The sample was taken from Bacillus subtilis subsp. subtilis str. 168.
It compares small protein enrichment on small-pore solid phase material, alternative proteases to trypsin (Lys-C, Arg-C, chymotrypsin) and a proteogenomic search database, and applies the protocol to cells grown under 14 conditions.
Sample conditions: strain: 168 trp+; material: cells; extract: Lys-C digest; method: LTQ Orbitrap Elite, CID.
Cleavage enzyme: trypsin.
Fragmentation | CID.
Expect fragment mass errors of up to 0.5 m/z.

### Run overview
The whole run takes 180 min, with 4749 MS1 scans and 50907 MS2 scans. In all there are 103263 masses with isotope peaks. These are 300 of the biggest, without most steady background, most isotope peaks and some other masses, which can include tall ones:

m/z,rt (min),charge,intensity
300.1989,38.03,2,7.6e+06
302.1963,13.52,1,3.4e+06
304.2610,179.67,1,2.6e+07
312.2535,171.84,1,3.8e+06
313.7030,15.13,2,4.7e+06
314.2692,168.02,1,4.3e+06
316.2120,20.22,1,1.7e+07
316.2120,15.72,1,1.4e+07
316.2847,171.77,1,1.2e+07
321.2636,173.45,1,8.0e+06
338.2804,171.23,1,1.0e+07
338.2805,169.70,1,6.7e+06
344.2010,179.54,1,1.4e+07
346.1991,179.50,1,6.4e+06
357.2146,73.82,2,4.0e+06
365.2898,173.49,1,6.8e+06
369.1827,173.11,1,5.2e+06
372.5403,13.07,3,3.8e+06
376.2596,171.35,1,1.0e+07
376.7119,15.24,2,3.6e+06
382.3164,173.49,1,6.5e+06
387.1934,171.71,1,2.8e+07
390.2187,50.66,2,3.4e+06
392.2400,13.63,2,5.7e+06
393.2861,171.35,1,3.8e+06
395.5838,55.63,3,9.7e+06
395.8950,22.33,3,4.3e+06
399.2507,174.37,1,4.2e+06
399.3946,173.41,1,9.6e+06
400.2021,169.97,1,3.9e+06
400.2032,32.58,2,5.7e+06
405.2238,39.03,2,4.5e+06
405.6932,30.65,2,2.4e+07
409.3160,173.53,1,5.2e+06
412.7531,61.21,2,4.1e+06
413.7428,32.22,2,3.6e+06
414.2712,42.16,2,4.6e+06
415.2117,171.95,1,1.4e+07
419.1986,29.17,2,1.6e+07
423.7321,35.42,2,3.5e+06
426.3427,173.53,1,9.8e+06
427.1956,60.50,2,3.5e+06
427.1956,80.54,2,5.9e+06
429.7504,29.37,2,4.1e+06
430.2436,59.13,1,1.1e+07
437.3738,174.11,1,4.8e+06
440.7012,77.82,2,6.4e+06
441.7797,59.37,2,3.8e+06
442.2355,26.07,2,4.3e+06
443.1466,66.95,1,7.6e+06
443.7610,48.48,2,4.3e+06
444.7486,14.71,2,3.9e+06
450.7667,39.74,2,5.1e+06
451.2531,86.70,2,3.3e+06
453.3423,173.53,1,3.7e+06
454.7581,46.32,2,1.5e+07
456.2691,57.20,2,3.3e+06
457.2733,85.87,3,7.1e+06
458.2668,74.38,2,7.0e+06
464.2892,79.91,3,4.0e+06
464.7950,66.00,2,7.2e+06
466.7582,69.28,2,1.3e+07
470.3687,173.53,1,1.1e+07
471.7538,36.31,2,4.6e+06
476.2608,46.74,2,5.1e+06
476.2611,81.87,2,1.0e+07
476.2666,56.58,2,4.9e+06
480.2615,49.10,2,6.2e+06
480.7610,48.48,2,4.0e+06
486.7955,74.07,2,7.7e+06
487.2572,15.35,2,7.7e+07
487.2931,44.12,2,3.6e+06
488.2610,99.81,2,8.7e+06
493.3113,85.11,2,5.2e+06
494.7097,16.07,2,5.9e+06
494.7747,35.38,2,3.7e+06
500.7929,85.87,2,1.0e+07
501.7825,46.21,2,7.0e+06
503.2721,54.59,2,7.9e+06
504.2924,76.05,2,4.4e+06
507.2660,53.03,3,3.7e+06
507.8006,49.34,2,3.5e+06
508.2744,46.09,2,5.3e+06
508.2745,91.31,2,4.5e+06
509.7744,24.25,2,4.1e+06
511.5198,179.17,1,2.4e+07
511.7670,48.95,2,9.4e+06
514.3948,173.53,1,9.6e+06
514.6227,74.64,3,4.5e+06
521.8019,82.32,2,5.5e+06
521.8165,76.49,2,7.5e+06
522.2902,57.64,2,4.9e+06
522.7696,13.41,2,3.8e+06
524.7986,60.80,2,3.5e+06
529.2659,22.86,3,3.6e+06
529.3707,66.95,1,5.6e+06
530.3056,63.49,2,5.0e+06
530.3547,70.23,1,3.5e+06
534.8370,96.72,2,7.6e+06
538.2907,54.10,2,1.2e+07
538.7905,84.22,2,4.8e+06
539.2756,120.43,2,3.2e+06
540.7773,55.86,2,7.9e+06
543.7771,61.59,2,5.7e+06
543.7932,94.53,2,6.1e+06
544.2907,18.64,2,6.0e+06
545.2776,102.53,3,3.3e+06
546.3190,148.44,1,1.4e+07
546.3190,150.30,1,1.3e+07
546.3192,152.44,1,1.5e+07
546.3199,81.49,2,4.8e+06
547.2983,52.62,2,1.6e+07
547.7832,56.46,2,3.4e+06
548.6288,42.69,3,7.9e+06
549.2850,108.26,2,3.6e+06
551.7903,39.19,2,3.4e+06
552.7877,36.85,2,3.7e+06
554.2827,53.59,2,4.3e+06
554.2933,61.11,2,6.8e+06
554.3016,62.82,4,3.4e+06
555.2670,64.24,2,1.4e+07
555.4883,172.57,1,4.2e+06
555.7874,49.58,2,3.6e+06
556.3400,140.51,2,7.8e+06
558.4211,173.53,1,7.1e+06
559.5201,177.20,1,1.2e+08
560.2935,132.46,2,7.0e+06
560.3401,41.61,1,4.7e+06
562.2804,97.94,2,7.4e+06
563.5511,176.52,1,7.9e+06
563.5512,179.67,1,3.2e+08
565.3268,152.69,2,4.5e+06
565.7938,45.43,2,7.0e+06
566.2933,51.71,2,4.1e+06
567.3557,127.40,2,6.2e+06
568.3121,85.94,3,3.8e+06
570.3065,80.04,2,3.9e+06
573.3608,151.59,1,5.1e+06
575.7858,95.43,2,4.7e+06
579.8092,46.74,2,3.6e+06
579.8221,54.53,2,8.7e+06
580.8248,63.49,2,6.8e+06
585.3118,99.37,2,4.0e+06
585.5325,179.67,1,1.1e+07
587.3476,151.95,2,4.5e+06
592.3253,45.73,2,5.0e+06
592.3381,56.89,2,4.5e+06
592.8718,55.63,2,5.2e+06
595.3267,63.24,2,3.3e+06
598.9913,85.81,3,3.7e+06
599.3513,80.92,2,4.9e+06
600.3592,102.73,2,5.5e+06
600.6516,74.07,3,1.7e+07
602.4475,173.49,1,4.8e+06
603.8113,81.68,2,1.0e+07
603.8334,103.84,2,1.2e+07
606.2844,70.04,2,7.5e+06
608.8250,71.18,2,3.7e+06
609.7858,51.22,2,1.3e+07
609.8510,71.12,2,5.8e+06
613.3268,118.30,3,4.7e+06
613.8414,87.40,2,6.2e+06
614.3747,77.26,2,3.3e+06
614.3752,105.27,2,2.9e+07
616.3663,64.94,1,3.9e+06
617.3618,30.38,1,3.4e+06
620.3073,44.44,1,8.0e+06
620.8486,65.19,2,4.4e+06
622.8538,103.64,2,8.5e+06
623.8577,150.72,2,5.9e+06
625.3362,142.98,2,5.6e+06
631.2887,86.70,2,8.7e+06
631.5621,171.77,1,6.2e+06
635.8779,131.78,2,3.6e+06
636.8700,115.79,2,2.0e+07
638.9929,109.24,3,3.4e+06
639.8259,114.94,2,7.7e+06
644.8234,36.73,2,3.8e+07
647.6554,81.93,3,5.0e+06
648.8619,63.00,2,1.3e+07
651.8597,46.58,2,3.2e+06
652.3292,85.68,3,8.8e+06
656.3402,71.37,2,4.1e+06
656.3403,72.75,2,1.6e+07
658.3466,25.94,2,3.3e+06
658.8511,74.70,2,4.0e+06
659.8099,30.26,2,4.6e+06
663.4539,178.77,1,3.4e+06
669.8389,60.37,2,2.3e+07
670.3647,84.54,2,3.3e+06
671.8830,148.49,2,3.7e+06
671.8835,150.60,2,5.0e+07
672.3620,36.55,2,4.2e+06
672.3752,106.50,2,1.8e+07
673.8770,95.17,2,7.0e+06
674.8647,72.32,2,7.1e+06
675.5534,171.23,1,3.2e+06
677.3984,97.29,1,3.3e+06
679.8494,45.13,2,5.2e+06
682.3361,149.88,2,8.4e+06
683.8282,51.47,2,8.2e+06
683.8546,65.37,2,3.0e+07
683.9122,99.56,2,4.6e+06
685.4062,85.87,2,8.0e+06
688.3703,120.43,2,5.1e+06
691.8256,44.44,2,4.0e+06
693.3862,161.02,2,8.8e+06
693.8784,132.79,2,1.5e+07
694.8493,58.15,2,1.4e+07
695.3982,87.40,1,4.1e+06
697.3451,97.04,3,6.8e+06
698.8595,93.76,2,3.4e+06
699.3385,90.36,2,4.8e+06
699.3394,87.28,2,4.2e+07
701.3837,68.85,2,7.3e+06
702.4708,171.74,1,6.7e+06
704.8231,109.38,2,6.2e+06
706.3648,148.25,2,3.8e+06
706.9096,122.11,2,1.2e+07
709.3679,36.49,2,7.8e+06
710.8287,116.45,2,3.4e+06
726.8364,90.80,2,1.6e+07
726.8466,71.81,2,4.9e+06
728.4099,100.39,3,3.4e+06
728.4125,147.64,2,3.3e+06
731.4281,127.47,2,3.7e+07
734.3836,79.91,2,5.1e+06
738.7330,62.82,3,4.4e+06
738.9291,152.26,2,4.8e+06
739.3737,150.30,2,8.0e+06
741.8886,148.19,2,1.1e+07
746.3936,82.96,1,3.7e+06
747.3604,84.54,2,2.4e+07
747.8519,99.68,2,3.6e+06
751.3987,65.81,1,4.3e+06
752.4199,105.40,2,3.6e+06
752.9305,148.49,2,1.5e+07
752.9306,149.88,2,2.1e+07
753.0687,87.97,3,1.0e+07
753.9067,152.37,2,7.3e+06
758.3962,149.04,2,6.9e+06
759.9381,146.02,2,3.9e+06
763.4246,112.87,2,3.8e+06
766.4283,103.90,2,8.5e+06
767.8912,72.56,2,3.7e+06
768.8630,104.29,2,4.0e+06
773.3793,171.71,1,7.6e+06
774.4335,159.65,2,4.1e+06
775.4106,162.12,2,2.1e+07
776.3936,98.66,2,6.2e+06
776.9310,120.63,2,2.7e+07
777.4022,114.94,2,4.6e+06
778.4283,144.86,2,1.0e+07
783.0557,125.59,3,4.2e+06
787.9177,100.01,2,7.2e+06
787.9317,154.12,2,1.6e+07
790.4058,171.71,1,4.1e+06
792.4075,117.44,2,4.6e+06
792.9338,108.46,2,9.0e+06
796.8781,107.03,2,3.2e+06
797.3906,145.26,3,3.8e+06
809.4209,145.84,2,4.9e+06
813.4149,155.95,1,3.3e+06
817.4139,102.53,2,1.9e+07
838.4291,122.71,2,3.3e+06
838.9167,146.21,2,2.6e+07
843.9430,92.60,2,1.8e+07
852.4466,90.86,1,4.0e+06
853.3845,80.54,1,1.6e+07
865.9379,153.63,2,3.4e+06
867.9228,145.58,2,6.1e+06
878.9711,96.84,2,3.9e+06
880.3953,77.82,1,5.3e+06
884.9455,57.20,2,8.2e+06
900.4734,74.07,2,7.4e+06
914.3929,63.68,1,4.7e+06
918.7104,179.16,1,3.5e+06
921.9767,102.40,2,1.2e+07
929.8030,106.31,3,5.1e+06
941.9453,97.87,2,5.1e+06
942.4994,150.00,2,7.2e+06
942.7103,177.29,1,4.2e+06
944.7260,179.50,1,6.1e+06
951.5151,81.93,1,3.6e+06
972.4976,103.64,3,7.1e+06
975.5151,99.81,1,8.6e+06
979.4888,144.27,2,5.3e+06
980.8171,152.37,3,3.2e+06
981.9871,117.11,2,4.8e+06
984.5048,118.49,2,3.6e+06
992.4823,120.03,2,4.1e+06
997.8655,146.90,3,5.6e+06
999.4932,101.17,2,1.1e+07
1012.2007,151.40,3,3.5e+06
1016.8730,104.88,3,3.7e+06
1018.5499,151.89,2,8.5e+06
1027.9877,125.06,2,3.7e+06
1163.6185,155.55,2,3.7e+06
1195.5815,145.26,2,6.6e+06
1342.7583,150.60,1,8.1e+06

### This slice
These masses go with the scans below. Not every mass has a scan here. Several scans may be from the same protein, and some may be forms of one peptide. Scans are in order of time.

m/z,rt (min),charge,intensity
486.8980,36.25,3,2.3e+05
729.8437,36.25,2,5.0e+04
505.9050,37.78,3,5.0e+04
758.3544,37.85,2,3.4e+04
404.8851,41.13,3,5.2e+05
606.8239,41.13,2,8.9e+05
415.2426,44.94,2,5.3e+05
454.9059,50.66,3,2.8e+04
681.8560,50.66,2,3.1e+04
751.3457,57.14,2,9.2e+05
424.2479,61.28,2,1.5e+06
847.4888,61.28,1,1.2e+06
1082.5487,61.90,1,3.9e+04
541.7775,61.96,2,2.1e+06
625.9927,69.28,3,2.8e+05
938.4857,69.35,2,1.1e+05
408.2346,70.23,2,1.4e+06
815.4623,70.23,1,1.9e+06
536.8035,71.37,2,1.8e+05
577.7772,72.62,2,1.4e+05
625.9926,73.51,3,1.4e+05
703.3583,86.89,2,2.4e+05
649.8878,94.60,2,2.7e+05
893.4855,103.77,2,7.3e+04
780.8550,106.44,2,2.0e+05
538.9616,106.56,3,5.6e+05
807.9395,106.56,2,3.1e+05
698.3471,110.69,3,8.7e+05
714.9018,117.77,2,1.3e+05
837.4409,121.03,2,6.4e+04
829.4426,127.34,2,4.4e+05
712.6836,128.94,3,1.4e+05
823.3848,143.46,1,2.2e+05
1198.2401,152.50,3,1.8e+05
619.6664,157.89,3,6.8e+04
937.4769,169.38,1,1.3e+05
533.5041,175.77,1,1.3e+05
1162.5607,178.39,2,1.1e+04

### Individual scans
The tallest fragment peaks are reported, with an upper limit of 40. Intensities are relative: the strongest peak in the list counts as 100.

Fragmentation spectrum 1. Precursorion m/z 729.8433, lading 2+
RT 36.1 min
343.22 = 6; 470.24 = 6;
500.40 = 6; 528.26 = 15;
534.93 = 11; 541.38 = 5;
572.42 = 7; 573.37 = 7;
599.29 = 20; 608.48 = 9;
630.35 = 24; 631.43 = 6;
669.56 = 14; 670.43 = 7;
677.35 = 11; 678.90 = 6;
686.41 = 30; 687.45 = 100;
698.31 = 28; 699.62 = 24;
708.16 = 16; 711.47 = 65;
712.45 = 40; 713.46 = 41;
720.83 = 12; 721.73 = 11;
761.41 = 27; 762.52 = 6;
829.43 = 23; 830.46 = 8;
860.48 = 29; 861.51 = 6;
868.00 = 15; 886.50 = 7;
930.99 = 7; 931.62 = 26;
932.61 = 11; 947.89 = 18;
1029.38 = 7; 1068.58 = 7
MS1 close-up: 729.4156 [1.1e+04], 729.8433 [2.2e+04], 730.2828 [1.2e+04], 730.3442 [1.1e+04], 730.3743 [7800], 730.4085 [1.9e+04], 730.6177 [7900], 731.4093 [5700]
Peptide call: GGEFHAVMGPNGTGK
Reliability: almost certain, 99%
Protein: Vegetative protein 296 (sufC, P80866)
Peak annotations: 573.37 -> y6, 630.35 -> y7, 761.41 -> y8, 860.48 -> y9, 931.62 -> y10, 1068.58 -> y11, 534.93 -> y11^2, 608.48 -> y12^2, 528.26 -> b5, 599.29 -> b6, 698.31 -> b7, 829.43 -> b8, 886.50 -> b9, 500.40 -> a5, 720.83 -> precursor-H2O^2, 631.43 -> y7 iso1, 762.52 -> y8 iso1, 830.46 -> b8 iso1, 861.51 -> y9 iso1, 932.61 -> y10 iso1

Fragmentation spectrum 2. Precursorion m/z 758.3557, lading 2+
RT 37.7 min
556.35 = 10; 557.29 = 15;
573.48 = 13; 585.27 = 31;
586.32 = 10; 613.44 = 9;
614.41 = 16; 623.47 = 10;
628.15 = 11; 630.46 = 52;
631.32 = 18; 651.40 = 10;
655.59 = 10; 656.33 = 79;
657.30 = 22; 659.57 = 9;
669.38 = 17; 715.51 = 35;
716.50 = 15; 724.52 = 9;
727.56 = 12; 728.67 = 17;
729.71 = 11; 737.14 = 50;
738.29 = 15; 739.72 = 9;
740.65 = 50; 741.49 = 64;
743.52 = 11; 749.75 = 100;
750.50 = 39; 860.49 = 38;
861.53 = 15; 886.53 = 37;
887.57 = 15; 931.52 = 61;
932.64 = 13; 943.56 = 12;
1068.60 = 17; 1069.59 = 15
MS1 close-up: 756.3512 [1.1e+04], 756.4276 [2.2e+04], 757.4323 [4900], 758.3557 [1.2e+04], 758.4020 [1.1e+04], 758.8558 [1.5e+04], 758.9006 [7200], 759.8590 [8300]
Peptide call: [+57.0215]-GGEFHAVMGPNGTGK
Reliability: less likely, 25%
Protein: Vegetative protein 296 (sufC, P80866), if the peptide is right
Peak annotations: 573.48 -> y6, 630.46 -> y7, 860.49 -> y9, 931.52 -> y10, 1068.60 -> y11, 585.27 -> b5, 656.33 -> b6, 886.53 -> b8, 943.56 -> b9, 556.35 -> y6-NH3, 557.29 -> a5, 749.75 -> precursor-H2O^2, 586.32 -> b5 iso1, 631.32 -> y7 iso1, 657.30 -> b6 iso1, 861.53 -> y9 iso1, 887.57 -> b8 iso1, 932.64 -> y10 iso1

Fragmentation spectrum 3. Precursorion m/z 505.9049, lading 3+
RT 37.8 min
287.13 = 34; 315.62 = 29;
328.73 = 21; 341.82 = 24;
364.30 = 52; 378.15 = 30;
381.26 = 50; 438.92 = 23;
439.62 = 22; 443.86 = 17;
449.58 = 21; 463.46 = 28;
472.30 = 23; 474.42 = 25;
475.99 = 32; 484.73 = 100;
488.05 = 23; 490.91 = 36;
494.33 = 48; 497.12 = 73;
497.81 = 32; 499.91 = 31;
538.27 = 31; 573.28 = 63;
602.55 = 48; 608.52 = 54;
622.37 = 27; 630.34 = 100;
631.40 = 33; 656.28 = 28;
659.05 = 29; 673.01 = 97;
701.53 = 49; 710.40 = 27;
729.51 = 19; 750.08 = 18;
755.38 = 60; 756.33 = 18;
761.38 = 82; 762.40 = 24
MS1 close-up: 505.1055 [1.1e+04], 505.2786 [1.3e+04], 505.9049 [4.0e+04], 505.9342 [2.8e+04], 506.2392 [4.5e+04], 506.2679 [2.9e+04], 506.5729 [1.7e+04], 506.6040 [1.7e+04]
Peptide call: [+57.0215]-GGEFHAVMGPNGTGK
Reliability: about even, 40%
Alternative assignments: GGEFH[+57.0215]AVMGPNGTGK (less likely, 10%); GGE[+57.0215]FHAVMGPNGTGK (less likely, 5%)
Positional isomers that this scan does not fully resolve.
Protein: Vegetative protein 296 (sufC, P80866), if the peptide is right
Peak annotations (top candidate): 573.28 -> y6, 630.34 -> y7, 315.62 -> y7^2, 761.38 -> y8, 381.26 -> y8^2, 608.52 -> y12^2, 673.01 -> y13^2, 701.53 -> y14^2, 656.28 -> b6, 328.73 -> b6^2, 755.38 -> b7, 378.15 -> b7^2, 443.86 -> b8^2, 472.30 -> b9^2, 499.91 -> precursor-H2O^3, 631.40 -> y7 iso1, 756.33 -> b7 iso1, 762.40 -> y8 iso1

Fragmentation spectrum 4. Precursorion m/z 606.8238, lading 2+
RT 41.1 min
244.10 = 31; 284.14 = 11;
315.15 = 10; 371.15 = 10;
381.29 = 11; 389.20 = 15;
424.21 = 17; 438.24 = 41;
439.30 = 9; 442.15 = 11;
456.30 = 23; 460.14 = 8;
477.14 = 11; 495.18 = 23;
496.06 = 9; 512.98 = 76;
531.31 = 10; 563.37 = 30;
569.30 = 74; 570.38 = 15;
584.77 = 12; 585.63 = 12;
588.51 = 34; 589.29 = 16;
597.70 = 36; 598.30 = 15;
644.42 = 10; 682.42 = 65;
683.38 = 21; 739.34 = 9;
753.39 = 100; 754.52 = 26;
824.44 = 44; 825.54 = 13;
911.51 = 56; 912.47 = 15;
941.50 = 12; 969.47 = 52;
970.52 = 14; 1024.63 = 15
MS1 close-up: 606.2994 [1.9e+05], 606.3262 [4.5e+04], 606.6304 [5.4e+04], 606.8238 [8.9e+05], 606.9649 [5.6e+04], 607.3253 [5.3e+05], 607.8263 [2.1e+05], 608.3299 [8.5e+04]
Peptide call: STLSAAIMGHPK
Reliability: almost certain, 99%
Protein: Vegetative protein 296 (sufC, P80866)
Peak annotations: 244.10 -> y2, 381.29 -> y3, 438.24 -> y4, 569.30 -> y5, 682.42 -> y6, 753.39 -> y7, 824.44 -> y8, 911.51 -> y9, 456.30 -> y9^2, 1024.63 -> y10, 512.98 -> y10^2, 563.37 -> y11^2, 389.20 -> b4, 460.14 -> b5, 531.31 -> b6, 644.42 -> b7, 969.47 -> b10, 284.14 -> b3-H2O, 371.15 -> b4-H2O, 442.15 -> b5-H2O, 941.50 -> a10, 597.70 -> precursor-H2O^2, 439.30 -> y4 iso1, 570.38 -> y5 iso1, 683.38 -> y6 iso1, 754.52 -> y7 iso1, 825.54 -> y8 iso1, 912.47 -> y9 iso1, 970.52 -> b10 iso1

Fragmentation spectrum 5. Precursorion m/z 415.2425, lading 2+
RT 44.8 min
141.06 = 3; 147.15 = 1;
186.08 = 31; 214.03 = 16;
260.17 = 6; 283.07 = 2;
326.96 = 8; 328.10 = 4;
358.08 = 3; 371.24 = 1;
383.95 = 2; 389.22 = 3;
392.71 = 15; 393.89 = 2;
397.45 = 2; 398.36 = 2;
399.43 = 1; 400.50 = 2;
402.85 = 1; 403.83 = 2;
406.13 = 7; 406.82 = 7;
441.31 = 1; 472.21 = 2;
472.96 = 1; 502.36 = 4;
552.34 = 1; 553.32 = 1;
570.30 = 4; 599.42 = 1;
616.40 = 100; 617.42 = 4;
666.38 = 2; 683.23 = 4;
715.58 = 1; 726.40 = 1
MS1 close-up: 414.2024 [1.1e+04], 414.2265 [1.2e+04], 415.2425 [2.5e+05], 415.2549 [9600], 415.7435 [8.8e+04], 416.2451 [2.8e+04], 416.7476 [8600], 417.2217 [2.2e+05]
Peptide call: [+57.0215]-GVNLEIK
Reliability: more likely than not, 80%
Protein: Vegetative protein 296 (sufC, P80866), if the peptide is right
Peak annotations: 260.17 -> y2, 389.22 -> y3, 502.36 -> y4, 616.40 -> y5, 214.03 -> b2, 328.10 -> b3, 570.30 -> b5, 683.23 -> b6, 186.08 -> a2, 406.13 -> precursor-H2O^2, 617.42 -> y5 iso1

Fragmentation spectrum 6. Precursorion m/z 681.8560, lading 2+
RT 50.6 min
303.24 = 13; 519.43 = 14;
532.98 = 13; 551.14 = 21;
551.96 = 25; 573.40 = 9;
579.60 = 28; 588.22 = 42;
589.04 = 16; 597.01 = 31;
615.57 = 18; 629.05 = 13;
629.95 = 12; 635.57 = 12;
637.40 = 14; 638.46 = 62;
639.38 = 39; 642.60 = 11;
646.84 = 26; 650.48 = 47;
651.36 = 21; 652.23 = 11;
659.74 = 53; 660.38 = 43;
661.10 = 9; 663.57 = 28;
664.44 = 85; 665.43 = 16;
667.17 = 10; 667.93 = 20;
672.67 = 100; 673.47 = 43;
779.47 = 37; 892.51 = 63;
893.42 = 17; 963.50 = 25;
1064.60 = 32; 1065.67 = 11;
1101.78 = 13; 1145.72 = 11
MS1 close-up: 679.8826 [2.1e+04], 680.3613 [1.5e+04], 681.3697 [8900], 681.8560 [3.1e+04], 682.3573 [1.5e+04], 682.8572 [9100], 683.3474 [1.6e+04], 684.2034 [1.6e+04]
Peptide call: GIQTALEMTDRK
Reliability: almost certain, 99%
Protein: RsbT co-antagonist protein RsbRA (rsbRA, P42409)
Peak annotations: 303.24 -> y2, 519.43 -> y4, 650.48 -> y5, 779.47 -> y6, 892.51 -> y7, 963.50 -> y8, 1064.60 -> y9, 532.98 -> y9^2, 597.01 -> y10^2, 672.67 -> precursor-H2O^2, 651.36 -> y5 iso1, 893.42 -> y7 iso1, 1065.67 -> y9 iso1

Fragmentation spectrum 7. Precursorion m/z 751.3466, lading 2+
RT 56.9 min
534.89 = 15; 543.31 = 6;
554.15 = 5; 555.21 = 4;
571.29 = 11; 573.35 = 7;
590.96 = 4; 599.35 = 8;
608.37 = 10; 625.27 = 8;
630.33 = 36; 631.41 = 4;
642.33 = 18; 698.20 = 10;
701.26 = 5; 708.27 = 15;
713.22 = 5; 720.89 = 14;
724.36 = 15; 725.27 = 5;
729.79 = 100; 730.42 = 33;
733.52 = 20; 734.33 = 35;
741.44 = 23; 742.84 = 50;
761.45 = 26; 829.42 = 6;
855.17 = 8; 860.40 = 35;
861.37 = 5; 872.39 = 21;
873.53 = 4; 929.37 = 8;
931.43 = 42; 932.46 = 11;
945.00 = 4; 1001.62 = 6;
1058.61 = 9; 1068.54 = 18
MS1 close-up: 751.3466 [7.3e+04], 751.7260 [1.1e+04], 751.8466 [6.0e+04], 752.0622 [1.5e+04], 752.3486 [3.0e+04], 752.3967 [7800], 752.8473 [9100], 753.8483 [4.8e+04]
Relative to scan 1, this peptide measures about 43.01 Da heavier. Recurring here: that scan's y6, y7, y8, y9, y10, y11, y11^2 and y12^2. Shifted by that mass: that scan's b5 to 571.29, b6 to 642.33, b7 to 741.44, b8 to 872.39, b9 to 929.37.
Peptide call: [+43.0058]-GGEFHAVMGPNGTGK
Reliability: more likely than not, 70%
Protein: Vegetative protein 296 (sufC, P80866), if the peptide is right
Peak annotations: 573.35 -> y6, 630.33 -> y7, 761.45 -> y8, 860.40 -> y9, 931.43 -> y10, 1068.54 -> y11, 534.89 -> y11^2, 608.37 -> y12^2, 701.26 -> y14^2, 571.29 -> b5, 642.33 -> b6, 741.44 -> b7, 872.39 -> b8, 929.37 -> b9, 625.27 -> b6-NH3, 543.31 -> a5, 742.84 -> precursor-H2O^2, 631.41 -> y7 iso1, 861.37 -> y9 iso1, 873.53 -> b8 iso1, 932.46 -> y10 iso1

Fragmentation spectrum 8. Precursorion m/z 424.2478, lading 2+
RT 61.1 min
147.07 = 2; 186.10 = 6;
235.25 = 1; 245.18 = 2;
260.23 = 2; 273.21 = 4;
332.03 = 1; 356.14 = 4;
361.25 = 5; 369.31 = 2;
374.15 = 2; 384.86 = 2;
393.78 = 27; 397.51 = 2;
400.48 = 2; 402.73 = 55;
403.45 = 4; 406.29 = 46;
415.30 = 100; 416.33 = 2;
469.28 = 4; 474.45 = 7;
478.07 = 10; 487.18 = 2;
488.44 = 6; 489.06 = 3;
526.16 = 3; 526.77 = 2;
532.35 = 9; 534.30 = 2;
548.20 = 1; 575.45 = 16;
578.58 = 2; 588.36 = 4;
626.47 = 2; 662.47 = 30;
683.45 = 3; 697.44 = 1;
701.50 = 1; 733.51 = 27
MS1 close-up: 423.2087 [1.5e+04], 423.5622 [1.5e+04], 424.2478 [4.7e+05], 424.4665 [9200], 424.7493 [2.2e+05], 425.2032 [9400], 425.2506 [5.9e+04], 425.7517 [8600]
Peptide call: [+43.0058]-AASTLTIK
Reliability: highly likely, 85%
Protein: Vegetative protein 296 (sufC, P80866)
Peak annotations: 147.07 -> y1, 260.23 -> y2, 361.25 -> y3, 474.45 -> y4, 575.45 -> y5, 662.47 -> y6, 733.51 -> y7, 186.10 -> b2, 273.21 -> b3, 374.15 -> b4, 487.18 -> b5, 588.36 -> b6, 356.14 -> b4-H2O, 469.28 -> b5-H2O, 683.45 -> b7-H2O, 245.18 -> a3, 415.30 -> precursor-H2O^2

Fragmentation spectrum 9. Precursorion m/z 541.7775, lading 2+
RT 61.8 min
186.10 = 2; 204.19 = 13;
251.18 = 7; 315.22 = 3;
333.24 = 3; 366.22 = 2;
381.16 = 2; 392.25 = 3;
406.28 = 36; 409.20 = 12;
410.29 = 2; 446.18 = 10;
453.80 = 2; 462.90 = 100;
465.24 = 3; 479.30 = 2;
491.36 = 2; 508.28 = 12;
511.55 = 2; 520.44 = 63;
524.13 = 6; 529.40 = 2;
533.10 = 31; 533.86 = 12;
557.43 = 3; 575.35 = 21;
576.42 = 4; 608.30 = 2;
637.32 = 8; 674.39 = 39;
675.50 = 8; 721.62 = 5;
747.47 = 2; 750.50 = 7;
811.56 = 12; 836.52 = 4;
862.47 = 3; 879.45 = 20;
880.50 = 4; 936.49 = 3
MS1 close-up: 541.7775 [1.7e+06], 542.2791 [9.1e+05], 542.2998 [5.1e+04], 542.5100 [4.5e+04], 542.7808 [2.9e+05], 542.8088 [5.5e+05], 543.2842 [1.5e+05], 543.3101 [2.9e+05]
Peptide call: [+43.0058]-DLHVEIEGK
Reliability: highly likely, 85%
Protein: Vegetative protein 296 (sufC, P80866)
Peak annotations: 204.19 -> y2, 333.24 -> y3, 446.18 -> y4, 575.35 -> y5, 674.39 -> y6, 811.56 -> y7, 406.28 -> y7^2, 462.90 -> y8^2, 409.20 -> b3, 508.28 -> b4, 637.32 -> b5, 750.50 -> b6, 879.45 -> b7, 936.49 -> b8, 186.10 -> y2-H2O, 315.22 -> y3-H2O, 557.43 -> y5-H2O, 862.47 -> b7-NH3, 381.16 -> a3, 533.10 -> precursor-H2O^2, 410.29 -> b3 iso1, 576.42 -> y5 iso1, 675.50 -> y6 iso1, 880.50 -> b7 iso1

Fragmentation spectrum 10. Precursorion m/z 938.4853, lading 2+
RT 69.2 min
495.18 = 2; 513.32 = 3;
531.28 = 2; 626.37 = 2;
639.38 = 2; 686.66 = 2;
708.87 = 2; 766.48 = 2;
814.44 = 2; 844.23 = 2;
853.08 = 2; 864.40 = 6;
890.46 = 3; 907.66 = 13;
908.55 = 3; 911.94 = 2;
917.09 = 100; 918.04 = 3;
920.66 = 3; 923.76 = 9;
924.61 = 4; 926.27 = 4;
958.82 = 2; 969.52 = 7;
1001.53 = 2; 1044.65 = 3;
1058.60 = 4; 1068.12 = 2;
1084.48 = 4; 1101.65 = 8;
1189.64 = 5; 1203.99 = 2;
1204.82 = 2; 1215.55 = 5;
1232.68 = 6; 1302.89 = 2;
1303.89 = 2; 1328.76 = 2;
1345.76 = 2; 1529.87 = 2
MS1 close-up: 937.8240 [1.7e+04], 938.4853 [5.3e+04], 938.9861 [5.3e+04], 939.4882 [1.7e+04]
Compared with scan 4, this peptide measures about 663.32 Da heavier. Recurring here: that scan's b10. Shifted by that mass: scan 4's y2 to 907.66 (y7 here), y3 to 1044.65 (y8 here), y4 to 1101.65 (y9 here), y5 to 1232.68 (y10 here), y6 to 1345.76 (y11 here).
Peptide call: STLSAAIMGHPK[+43.0058]YEVTK
Reliability: highly likely, 90%
Protein: Vegetative protein 296 (sufC, P80866)
Peak annotations: 639.38 -> y5, 907.66 -> y7, 1044.65 -> y8, 1101.65 -> y9, 1232.68 -> y10, 1345.76 -> y11, 708.87 -> y12^2, 969.52 -> b10, 1529.87 -> b14, 890.46 -> y7-NH3, 1215.55 -> y10-NH3, 1328.76 -> y11-NH3, 513.32 -> b6-H2O, 626.37 -> b7-H2O, 814.44 -> b9-H2O, 908.55 -> y7 iso1

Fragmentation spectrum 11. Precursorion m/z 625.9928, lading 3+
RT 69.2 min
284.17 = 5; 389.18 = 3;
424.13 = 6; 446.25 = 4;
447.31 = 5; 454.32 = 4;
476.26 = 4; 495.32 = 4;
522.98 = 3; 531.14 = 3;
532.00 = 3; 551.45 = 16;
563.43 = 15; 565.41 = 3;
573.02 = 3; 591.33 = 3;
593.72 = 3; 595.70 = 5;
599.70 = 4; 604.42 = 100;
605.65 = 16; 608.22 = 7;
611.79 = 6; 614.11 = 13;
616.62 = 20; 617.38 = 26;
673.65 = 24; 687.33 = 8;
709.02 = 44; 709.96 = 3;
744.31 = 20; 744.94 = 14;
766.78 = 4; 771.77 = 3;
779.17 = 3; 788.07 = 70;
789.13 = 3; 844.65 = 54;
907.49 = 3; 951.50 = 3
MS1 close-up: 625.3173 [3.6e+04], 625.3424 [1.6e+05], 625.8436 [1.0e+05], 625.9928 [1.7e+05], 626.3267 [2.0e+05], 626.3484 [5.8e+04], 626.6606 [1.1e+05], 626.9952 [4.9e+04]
Against scan 4, the neutral mass is about 663.32 Da heavier. Shared peaks include scan 4's b4 and b6. Moved by the same mass, divided by the ion's charge: scan 4's y2 to 907.49 (y7 here), y9^2 to 788.07 (y14^2 here), y10^2 to 844.65 (y15^2 here).
Peptide call: STLSAAIMGHPK[+43.0058]YEVTK
Reliability: highly likely, 85%
Protein: Vegetative protein 296 (sufC, P80866)
Peak annotations: 476.26 -> y4, 907.49 -> y7, 454.32 -> y7^2, 522.98 -> y8^2, 551.45 -> y9^2, 616.62 -> y10^2, 673.65 -> y11^2, 709.02 -> y12^2, 744.31 -> y13^2, 788.07 -> y14^2, 844.65 -> y15^2, 563.43 -> y15^3, 389.18 -> b4, 531.14 -> b6, 284.17 -> b3-H2O, 951.50 -> b10-H2O

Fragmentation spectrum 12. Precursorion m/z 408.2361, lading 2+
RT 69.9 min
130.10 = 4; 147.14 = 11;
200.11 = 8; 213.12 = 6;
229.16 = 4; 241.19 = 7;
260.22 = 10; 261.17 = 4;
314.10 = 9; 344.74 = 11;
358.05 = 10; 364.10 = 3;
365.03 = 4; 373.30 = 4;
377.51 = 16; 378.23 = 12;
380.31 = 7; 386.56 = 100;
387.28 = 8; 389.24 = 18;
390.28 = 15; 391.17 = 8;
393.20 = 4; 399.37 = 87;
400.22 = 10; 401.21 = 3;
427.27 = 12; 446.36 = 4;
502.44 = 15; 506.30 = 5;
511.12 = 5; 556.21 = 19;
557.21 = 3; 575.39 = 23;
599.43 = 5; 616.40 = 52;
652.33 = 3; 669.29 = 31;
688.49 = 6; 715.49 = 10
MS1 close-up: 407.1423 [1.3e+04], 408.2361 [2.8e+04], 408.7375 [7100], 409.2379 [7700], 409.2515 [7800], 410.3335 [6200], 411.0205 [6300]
Peptide call: [+43.0058]-GVNLEIK
Reliability: highly likely, 85%
Protein: Vegetative protein 296 (sufC, P80866)
Peak annotations: 147.14 -> y1, 260.22 -> y2, 389.24 -> y3, 502.44 -> y4, 616.40 -> y5, 715.49 -> y6, 200.11 -> b2, 314.10 -> b3, 427.27 -> b4, 556.21 -> b5, 669.29 -> b6, 130.10 -> y1-NH3, 599.43 -> y5-NH3, 652.33 -> b6-NH3, 399.37 -> precursor-H2O^2, 557.21 -> b5 iso1

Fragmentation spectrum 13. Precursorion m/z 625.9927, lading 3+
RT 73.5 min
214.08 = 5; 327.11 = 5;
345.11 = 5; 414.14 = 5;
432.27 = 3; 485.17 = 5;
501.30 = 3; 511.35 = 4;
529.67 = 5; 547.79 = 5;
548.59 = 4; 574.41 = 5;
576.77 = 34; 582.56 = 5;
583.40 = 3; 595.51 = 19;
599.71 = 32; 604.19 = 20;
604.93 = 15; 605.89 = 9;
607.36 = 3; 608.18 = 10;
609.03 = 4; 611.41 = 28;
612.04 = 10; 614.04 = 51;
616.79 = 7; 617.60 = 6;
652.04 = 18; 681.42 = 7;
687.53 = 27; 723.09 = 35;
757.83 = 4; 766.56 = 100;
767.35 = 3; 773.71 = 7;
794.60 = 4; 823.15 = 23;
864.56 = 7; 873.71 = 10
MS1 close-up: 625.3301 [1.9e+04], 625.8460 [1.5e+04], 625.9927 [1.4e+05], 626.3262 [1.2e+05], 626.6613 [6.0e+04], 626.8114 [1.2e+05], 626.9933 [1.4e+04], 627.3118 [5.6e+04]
Peptide call: [+43.0058]-STLSAAIMGHPKYEVTK
Reliability: highly likely, 90%
Protein: Vegetative protein 296 (sufC, P80866)
Peak annotations: 501.30 -> y8^2, 595.51 -> y10^2, 652.04 -> y11^2, 723.09 -> y13^2, 766.56 -> y14^2, 823.15 -> y15^2, 873.71 -> y16^2, 345.11 -> b3, 432.27 -> b4, 574.41 -> b6, 214.08 -> b2-H2O, 327.11 -> b3-H2O, 414.14 -> b4-H2O, 485.17 -> b5-H2O, 687.53 -> y12^2 or b7

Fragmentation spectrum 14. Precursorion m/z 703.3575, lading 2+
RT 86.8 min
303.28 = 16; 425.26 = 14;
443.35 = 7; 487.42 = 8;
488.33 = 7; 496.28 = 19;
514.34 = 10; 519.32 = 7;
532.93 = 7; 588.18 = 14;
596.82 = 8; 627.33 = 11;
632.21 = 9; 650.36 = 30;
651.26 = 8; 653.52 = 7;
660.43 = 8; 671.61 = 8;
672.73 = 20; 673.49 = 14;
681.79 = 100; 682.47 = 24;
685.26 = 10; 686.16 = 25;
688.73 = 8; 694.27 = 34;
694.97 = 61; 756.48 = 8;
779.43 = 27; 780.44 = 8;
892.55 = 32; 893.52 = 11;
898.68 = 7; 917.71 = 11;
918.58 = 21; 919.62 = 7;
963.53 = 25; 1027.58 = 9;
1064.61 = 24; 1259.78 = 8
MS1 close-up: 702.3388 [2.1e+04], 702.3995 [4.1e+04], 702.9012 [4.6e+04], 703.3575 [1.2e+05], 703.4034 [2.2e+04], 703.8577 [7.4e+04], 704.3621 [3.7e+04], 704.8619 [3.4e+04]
Against scan 6, this peptide measures about 43.00 Da heavier. The peaks in common include scan 6's y4, y5, y6, y7, y8, y9, y9^2 and y10^2.
Peptide call: [+43.0058]-GIQTALEMTDRK
Reliability: highly likely, 90%
Protein: RsbT co-antagonist protein RsbRA (rsbRA, P42409)
Peak annotations: 303.28 -> y2, 519.32 -> y4, 650.36 -> y5, 779.43 -> y6, 892.55 -> y7, 963.53 -> y8, 1064.61 -> y9, 532.93 -> y9^2, 596.82 -> y10^2, 653.52 -> y11^2, 443.35 -> b4, 514.34 -> b5, 627.33 -> b6, 756.48 -> b7, 1259.78 -> b11, 425.26 -> b4-H2O, 496.28 -> b5-H2O, 694.27 -> precursor-H2O^2, 651.26 -> y5 iso1, 780.44 -> y6 iso1, 893.52 -> y7 iso1

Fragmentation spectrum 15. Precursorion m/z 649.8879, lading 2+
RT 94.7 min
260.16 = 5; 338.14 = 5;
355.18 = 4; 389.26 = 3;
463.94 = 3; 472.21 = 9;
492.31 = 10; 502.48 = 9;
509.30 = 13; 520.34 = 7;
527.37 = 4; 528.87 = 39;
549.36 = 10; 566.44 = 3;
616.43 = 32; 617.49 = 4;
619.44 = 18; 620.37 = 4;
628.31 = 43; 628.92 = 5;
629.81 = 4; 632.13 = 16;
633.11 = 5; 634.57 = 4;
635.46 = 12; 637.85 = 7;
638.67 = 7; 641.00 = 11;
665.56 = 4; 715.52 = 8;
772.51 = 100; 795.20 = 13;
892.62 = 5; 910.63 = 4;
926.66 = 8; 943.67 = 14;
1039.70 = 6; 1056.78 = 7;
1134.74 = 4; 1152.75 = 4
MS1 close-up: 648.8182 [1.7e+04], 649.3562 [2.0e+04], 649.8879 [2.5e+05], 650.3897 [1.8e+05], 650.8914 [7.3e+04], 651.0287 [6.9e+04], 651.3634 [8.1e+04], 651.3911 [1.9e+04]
Compared with scan 12, this peptide measures about 483.30 Da heavier. Shared peaks include that scan's y2, y3, y4, y5 and y6. Shifted by that mass: that scan's b4 to 910.63 (b8 here).
Peptide call: EILK[+43.0058]GVNLEIK
Reliability: highly likely, 90%
Protein: Vegetative protein 296 (sufC, P80866)
Peak annotations: 260.16 -> y2, 389.26 -> y3, 502.48 -> y4, 616.43 -> y5, 715.52 -> y6, 772.51 -> y7, 943.67 -> y8, 472.21 -> y8^2, 1056.78 -> y9, 528.87 -> y9^2, 527.37 -> b4, 910.63 -> b8, 926.66 -> y8-NH3, 509.30 -> b4-H2O, 566.44 -> b5-H2O, 665.56 -> b6-H2O, 892.62 -> b8-H2O, 1134.74 -> b10-H2O, 641.00 -> precursor-H2O^2, 617.49 -> y5 iso1

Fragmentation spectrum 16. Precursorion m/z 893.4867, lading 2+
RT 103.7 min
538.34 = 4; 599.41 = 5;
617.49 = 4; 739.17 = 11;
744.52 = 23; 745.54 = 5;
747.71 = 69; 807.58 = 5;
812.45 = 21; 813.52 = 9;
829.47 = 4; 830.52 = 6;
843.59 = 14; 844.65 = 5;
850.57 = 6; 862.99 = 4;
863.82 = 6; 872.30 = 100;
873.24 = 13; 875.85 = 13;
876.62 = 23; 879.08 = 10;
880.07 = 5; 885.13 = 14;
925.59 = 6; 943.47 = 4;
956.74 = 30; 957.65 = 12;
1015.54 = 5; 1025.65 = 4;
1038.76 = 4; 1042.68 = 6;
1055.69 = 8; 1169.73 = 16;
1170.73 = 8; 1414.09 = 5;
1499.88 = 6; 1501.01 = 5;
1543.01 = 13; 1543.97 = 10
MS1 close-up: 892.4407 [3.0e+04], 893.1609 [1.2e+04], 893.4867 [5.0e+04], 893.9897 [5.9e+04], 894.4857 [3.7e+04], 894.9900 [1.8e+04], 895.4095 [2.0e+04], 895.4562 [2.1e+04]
Peptide call: EYPNLNVLVNNAGIQK
Reliability: highly likely, 90%
Peak annotations: 744.52 -> y7, 843.59 -> y8, 956.74 -> y9, 1055.69 -> y10, 1169.73 -> y11, 747.71 -> y14^2, 617.49 -> b5, 830.52 -> b7, 943.47 -> b8, 1042.68 -> b9, 1038.76 -> y10-NH3, 599.41 -> b5-H2O, 812.45 -> b7-H2O, 925.59 -> b8-H2O, 1025.65 -> b9-NH3, 745.54 -> y7 iso1, 844.65 -> y8 iso1, 957.65 -> y9 iso1, 1170.73 -> y11 iso1

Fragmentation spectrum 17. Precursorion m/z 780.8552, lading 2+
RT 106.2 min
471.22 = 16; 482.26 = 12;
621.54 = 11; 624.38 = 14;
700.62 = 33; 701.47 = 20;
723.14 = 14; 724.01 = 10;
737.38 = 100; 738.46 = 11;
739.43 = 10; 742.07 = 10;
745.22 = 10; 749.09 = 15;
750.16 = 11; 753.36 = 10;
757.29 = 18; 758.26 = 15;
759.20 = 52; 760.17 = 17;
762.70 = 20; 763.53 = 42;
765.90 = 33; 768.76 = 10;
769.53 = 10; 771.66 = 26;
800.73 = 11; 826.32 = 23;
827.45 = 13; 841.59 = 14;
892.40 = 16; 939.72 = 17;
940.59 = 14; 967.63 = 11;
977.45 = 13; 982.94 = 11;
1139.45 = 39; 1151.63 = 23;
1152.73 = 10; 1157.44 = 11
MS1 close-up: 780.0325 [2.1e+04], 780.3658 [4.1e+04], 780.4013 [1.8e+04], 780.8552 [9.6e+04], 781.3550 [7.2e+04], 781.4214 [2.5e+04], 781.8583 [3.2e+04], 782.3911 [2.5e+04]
Peptide call: [+43.0058]-QELGIEDETVGQEA
Reliability: about even, 40%
Protein: Vegetative protein 296 (sufC, P80866), if the peptide is right
Peak annotations: 977.45 -> y9, 471.22 -> b4, 1157.44 -> b10, 1139.45 -> b10-H2O

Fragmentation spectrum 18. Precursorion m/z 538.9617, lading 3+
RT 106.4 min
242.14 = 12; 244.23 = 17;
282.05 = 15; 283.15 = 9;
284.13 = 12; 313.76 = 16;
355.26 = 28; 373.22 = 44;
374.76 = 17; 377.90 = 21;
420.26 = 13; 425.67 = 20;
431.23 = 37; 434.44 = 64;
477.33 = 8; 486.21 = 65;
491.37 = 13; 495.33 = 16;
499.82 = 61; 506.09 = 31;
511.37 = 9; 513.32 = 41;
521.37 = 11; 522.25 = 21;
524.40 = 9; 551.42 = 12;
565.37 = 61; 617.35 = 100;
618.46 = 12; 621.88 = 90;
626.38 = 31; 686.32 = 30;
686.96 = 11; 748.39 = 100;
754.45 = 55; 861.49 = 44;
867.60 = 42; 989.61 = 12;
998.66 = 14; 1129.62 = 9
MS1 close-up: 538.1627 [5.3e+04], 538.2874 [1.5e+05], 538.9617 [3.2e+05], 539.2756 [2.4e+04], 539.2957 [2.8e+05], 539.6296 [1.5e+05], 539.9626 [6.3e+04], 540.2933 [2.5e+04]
Peptide call: RNEILQLMMIEPK
Reliability: almost certain, 99%
Protein: Vegetative protein 296 (sufC, P80866)
Peak annotations: 244.23 -> y2, 373.22 -> y3, 486.21 -> y4, 617.35 -> y5, 748.39 -> y6, 374.76 -> y6^2, 861.49 -> y7, 431.23 -> y7^2, 989.61 -> y8, 513.32 -> b4, 626.38 -> b5, 313.76 -> b5^2, 754.45 -> b6, 377.90 -> b6^2, 867.60 -> b7, 434.44 -> b7^2, 998.66 -> b8, 499.82 -> b8^2, 1129.62 -> b9, 565.37 -> b9^2, 621.88 -> b10^2, 686.32 -> b11^2, 355.26 -> y3-H2O, 495.33 -> y8^2 or b4-H2O, 618.46 -> y5 iso1

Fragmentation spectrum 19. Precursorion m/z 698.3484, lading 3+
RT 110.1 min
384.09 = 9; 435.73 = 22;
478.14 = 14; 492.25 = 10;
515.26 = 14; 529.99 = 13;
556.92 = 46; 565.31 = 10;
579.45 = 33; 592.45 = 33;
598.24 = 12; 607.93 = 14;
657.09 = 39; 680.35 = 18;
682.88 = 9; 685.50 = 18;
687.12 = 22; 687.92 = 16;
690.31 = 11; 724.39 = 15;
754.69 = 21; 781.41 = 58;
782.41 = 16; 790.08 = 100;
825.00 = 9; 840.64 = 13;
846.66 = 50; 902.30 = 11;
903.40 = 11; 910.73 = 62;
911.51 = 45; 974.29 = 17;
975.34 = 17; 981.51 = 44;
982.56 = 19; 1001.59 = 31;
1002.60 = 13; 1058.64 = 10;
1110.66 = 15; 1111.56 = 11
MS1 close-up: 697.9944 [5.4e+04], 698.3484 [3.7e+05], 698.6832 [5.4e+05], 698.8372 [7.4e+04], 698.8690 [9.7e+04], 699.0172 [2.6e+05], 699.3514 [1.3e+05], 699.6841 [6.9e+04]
Peptide call: SGGAELAQRLEAEGYDWIK
Reliability: almost certain, 99%
Protein: Vegetative protein 296 (sufC, P80866)
Peak annotations: 724.39 -> y5, 781.41 -> y6, 981.51 -> y8, 1110.66 -> y9, 690.31 -> y11^2, 754.69 -> y12^2, 790.08 -> y13^2, 846.66 -> y14^2, 910.73 -> y15^2, 607.93 -> y15^3, 515.26 -> b6, 435.73 -> b9^2, 492.25 -> b10^2, 556.92 -> b11^2, 592.45 -> b12^2, 657.09 -> b13^2, 685.50 -> b14^2, 974.29 -> b18^2, 384.09 -> b5-H2O, 782.41 -> y6 iso1, 982.56 -> y8 iso1, 1111.56 -> y9 iso1

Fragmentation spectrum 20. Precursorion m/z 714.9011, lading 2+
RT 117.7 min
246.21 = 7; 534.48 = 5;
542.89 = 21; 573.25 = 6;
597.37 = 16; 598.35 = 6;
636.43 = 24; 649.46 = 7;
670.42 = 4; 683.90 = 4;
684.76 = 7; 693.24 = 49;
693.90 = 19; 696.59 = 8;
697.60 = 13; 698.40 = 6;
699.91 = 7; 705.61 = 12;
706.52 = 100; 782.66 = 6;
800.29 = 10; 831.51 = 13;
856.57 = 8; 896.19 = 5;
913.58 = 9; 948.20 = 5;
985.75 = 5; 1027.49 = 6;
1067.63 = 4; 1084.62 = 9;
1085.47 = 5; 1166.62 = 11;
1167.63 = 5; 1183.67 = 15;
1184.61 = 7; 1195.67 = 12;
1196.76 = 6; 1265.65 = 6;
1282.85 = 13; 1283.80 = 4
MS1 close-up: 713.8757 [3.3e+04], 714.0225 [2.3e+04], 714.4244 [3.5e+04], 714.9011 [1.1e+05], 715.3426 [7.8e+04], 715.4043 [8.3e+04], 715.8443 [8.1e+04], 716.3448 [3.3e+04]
Peptide call: [+43.0058]-RIMENLLNGVVK
Reliability: more likely than not, 80%
Protein: RsbT co-antagonist protein RsbRA (rsbRA, P42409), if the peptide is right
Peak annotations: 246.21 -> y2, 856.57 -> y8, 985.75 -> y9, 573.25 -> b4, 913.58 -> b7, 1027.49 -> b8, 1084.62 -> b9, 542.89 -> b9^2, 1183.67 -> b10, 1282.85 -> b11, 670.42 -> b5-NH3, 1067.63 -> b9-NH3, 1166.62 -> b10-NH3, 1265.65 -> b11-NH3, 1085.47 -> b9 iso1, 1167.63 -> b10-NH3 iso1, 1184.61 -> b10 iso1, 1283.80 -> b11 iso1

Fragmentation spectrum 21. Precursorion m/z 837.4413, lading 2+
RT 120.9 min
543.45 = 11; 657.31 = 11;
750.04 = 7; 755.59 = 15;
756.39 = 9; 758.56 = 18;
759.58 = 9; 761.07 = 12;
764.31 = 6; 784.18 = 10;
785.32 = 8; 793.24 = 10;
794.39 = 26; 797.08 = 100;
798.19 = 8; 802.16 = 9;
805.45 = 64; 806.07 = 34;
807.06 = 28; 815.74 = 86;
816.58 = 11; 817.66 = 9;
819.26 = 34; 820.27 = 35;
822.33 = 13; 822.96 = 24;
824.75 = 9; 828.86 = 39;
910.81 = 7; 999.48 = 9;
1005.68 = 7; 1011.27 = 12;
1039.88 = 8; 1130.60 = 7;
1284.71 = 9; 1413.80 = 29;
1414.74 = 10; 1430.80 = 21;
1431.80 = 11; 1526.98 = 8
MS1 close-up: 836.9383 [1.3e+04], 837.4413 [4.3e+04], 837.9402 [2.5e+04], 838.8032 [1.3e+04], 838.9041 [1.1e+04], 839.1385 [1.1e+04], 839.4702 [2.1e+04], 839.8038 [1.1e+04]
Peptide call: none found

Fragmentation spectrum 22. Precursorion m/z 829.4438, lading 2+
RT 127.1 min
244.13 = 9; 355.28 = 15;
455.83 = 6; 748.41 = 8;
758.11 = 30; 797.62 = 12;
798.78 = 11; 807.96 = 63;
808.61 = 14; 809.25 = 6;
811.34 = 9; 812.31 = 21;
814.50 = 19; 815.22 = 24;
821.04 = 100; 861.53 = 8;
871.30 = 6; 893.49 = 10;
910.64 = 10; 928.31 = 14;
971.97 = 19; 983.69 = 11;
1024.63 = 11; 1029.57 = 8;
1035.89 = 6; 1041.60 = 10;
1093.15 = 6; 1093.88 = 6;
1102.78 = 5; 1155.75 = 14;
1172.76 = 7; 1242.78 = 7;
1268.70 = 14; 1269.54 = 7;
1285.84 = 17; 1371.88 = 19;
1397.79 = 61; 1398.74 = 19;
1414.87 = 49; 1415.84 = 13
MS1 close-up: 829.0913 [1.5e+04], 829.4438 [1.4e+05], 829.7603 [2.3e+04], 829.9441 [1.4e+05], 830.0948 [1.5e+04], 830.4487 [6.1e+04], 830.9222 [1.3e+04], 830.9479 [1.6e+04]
Against scan 18, the neutral mass is about 43.01 Da heavier. The peaks in common include scan 18's y2, y6 and y7. Moved by the same mass, divided by the ion's charge: that scan's b6 to 797.62, b7 to 910.64, b7^2 to 455.83, b8 to 1041.60, b9 to 1172.76.
Peptide call: [+43.0058]-RNEILQLMMIEPK
Reliability: about even, 55%
Protein: Vegetative protein 296 (sufC, P80866), if the peptide is right
Peak annotations: 244.13 -> y2, 748.41 -> y6, 861.53 -> y7, 1102.78 -> y9, 797.62 -> b6, 910.64 -> b7, 455.83 -> b7^2, 1041.60 -> b8, 1172.76 -> b9, 1285.84 -> b10, 1414.87 -> b11, 355.28 -> y3-H2O, 1024.63 -> b8-NH3, 1155.75 -> b9-NH3, 1268.70 -> b10-NH3, 1397.79 -> b11-NH3, 1269.54 -> b10-NH3 iso1, 1398.74 -> b11-NH3 iso1, 1415.84 -> b11 iso1

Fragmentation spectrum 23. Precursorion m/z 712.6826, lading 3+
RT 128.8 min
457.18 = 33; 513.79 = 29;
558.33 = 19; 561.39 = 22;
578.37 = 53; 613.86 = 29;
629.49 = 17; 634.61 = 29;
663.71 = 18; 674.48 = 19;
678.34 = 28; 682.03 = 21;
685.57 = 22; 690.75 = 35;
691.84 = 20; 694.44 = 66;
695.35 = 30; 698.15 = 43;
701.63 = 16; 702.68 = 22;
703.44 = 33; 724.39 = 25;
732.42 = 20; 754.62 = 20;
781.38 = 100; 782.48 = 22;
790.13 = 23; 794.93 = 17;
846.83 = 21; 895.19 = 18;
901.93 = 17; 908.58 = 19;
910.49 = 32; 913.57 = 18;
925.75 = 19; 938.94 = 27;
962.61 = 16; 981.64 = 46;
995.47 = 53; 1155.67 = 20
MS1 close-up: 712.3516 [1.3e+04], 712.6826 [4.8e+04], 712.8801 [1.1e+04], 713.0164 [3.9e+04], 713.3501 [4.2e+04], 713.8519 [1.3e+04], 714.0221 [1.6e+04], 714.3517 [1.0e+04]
Relative to scan 19, this peptide measures about 43.00 Da heavier. Shared peaks include that scan's y5, y6, y8, y11^2, y12^2, y13^2 and y14^2. Moved by the same mass, divided by the ion's charge: that scan's b6 to 558.33, b9^2 to 457.18, b10^2 to 513.79, b11^2 to 578.37, b12^2 to 613.86.
Peptide call: [+43.0058]-SGGAELAQRLEAEGYDWIK
Reliability: more likely than not, 80%
Protein: Vegetative protein 296 (sufC, P80866), if the peptide is right
Peak annotations: 561.39 -> y4, 724.39 -> y5, 781.38 -> y6, 910.49 -> y7, 981.64 -> y8, 690.75 -> y11^2, 754.62 -> y12^2, 790.13 -> y13^2, 846.83 -> y14^2, 558.33 -> b6, 629.49 -> b7, 913.57 -> b9, 457.18 -> b9^2, 513.79 -> b10^2, 1155.67 -> b11, 578.37 -> b11^2, 613.86 -> b12^2, 678.34 -> b13^2, 938.94 -> b17^2, 995.47 -> b18^2, 782.48 -> y6 iso1

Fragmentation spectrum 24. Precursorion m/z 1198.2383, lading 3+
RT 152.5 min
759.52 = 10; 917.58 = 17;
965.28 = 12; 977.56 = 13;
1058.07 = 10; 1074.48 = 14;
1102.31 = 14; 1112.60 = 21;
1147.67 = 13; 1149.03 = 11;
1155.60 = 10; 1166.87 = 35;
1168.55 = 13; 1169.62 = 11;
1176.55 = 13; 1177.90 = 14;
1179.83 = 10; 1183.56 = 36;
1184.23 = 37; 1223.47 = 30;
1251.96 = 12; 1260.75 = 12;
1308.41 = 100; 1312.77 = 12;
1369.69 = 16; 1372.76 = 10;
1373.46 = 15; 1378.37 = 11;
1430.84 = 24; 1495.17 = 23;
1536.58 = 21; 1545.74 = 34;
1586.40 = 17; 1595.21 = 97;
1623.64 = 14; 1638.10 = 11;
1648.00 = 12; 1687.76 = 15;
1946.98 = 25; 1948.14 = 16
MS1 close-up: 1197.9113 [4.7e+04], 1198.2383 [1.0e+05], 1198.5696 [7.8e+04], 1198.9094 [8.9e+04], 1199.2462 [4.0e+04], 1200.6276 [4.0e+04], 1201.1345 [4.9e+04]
Peptide call: SGGAELAQRLEAEGYDWIKQ[+0.9840]ELGIEDETVGQEA
Reliability: highly likely, 90%
Protein: Vegetative protein 296 (sufC, P80866)
Peak annotations: 977.56 -> y9, 1147.67 -> y11, 1260.75 -> y12, 1112.60 -> b11, 1183.56 -> b12, 1312.77 -> b13, 1369.69 -> b14, 917.58 -> b17^2, 1946.98 -> b18, 1166.87 -> b21^2, 1223.47 -> b22^2, 1251.96 -> b23^2, 1308.41 -> b24^2, 1373.46 -> b25^2, 1430.84 -> b26^2, 1545.74 -> b28^2, 1595.21 -> b29^2, 1623.64 -> b30^2, 1586.40 -> b29-H2O^2, 1155.60 -> a12, 1495.17 -> b27^2 or y26-H2O^2, 1948.14 -> b18 iso1

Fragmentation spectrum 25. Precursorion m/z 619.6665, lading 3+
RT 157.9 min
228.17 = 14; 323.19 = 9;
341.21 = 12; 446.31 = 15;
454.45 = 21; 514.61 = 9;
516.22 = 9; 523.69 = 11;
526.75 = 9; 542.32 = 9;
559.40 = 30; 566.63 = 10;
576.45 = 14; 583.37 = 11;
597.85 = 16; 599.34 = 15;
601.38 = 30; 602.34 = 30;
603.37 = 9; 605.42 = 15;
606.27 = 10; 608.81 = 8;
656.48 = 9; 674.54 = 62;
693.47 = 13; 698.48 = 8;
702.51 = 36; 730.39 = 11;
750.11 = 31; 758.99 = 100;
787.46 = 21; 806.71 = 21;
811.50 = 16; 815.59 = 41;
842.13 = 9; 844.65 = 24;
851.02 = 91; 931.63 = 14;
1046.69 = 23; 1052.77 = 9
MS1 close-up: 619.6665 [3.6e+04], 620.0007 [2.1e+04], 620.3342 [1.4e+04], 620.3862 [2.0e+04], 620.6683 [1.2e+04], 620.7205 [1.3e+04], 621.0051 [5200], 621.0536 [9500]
Peptide call: [+43.0058]-IAILDEIDSGLDIDALK
Reliability: more likely than not, 75%
Protein: Vegetative protein 296 (sufC, P80866), if the peptide is right
Peak annotations: 446.31 -> y4, 559.40 -> y5, 674.54 -> y6, 787.46 -> y7, 844.65 -> y8, 931.63 -> y9, 1046.69 -> y10, 523.69 -> y10^2, 702.51 -> y13^2, 758.99 -> y14^2, 815.59 -> y15^2, 851.02 -> y16^2, 228.17 -> b2, 341.21 -> b3, 454.45 -> b4, 698.48 -> b6, 811.50 -> b7, 542.32 -> y5-NH3, 656.48 -> y6-H2O, 750.11 -> y14-H2O^2, 806.71 -> y15-H2O^2, 842.13 -> y16-H2O^2, 323.19 -> b3-H2O, 583.37 -> b11-H2O^2

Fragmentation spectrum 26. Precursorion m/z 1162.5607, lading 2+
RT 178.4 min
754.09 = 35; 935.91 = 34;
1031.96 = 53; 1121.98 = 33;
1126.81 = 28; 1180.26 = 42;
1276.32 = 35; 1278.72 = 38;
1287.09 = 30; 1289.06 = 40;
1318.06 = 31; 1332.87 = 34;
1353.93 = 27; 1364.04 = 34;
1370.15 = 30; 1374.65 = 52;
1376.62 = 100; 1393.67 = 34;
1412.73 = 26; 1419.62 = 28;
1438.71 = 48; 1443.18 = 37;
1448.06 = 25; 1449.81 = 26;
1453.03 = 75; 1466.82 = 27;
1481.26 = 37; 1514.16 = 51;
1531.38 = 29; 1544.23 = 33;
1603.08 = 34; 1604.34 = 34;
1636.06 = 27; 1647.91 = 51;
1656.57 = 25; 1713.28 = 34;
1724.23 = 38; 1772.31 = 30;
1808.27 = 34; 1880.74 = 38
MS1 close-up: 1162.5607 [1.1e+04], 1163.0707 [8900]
Peptide call: no confident match

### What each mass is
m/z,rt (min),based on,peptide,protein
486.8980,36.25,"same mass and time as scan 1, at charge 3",GGEFHAVMGPNGTGK,sufC
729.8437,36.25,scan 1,GGEFHAVMGPNGTGK,sufC
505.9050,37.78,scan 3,[+57.0215]-GGEFHAVMGPNGTGK (only a guess),"sufC, if the peptide is right"
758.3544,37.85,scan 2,[+57.0215]-GGEFHAVMGPNGTGK (only a guess),"sufC, if the peptide is right"
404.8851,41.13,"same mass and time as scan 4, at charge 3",STLSAAIMGHPK,sufC
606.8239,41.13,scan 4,STLSAAIMGHPK,sufC
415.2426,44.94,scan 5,[+57.0215]-GVNLEIK (uncertain),"sufC, if the peptide is right"
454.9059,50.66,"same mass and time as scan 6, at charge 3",GIQTALEMTDRK,rsbRA
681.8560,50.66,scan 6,GIQTALEMTDRK,rsbRA
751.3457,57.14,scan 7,[+43.0058]-GGEFHAVMGPNGTGK (uncertain),"sufC, if the peptide is right"
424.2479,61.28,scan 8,[+43.0058]-AASTLTIK,sufC
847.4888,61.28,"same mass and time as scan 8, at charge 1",[+43.0058]-AASTLTIK,sufC
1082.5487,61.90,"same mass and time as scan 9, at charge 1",[+43.0058]-DLHVEIEGK,sufC
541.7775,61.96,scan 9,[+43.0058]-DLHVEIEGK,sufC
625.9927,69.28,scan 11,STLSAAIMGHPK[+43.0058]YEVTK,sufC
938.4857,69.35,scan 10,STLSAAIMGHPK[+43.0058]YEVTK,sufC
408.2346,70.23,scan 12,[+43.0058]-GVNLEIK,sufC
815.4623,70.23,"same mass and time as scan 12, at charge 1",[+43.0058]-GVNLEIK,sufC
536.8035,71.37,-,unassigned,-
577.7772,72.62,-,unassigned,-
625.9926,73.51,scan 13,[+43.0058]-STLSAAIMGHPKYEVTK,sufC
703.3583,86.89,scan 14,[+43.0058]-GIQTALEMTDRK,rsbRA
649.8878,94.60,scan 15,EILK[+43.0058]GVNLEIK,sufC
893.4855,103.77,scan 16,EYPNLNVLVNNAGIQK,-
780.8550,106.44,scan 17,[+43.0058]-QELGIEDETVGQEA (only a guess),"sufC, if the peptide is right"
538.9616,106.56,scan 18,RNEILQLMMIEPK,sufC
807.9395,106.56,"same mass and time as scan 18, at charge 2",RNEILQLMMIEPK,sufC
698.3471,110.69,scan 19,SGGAELAQRLEAEGYDWIK,sufC
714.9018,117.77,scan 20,[+43.0058]-RIMENLLNGVVK (uncertain),"rsbRA, if the peptide is right"
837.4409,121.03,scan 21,unassigned,-
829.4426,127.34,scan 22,[+43.0058]-RNEILQLMMIEPK (uncertain),"sufC, if the peptide is right"
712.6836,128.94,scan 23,[+43.0058]-SGGAELAQRLEAEGYDWIK (uncertain),"sufC, if the peptide is right"
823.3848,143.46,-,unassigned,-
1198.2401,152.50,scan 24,SGGAELAQRLEAEGYDWIKQ[+0.9840]ELGIEDETVGQEA,sufC
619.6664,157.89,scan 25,[+43.0058]-IAILDEIDSGLDIDALK (uncertain),"sufC, if the peptide is right"
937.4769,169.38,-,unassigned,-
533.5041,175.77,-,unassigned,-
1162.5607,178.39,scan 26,unassigned,-

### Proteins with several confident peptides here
- Scans 1, 4, 8, 9, 10, 11, 12, 13, 15, 18, 19 and 24: 10 peptides of Vegetative protein 296 (sufC, P80866). These scans cover residues 2-61, 155-167 and 229-261 of its 261 residues. Scans 2, 3, 5, 7, 17, 22, 23 and 25 may belong here too.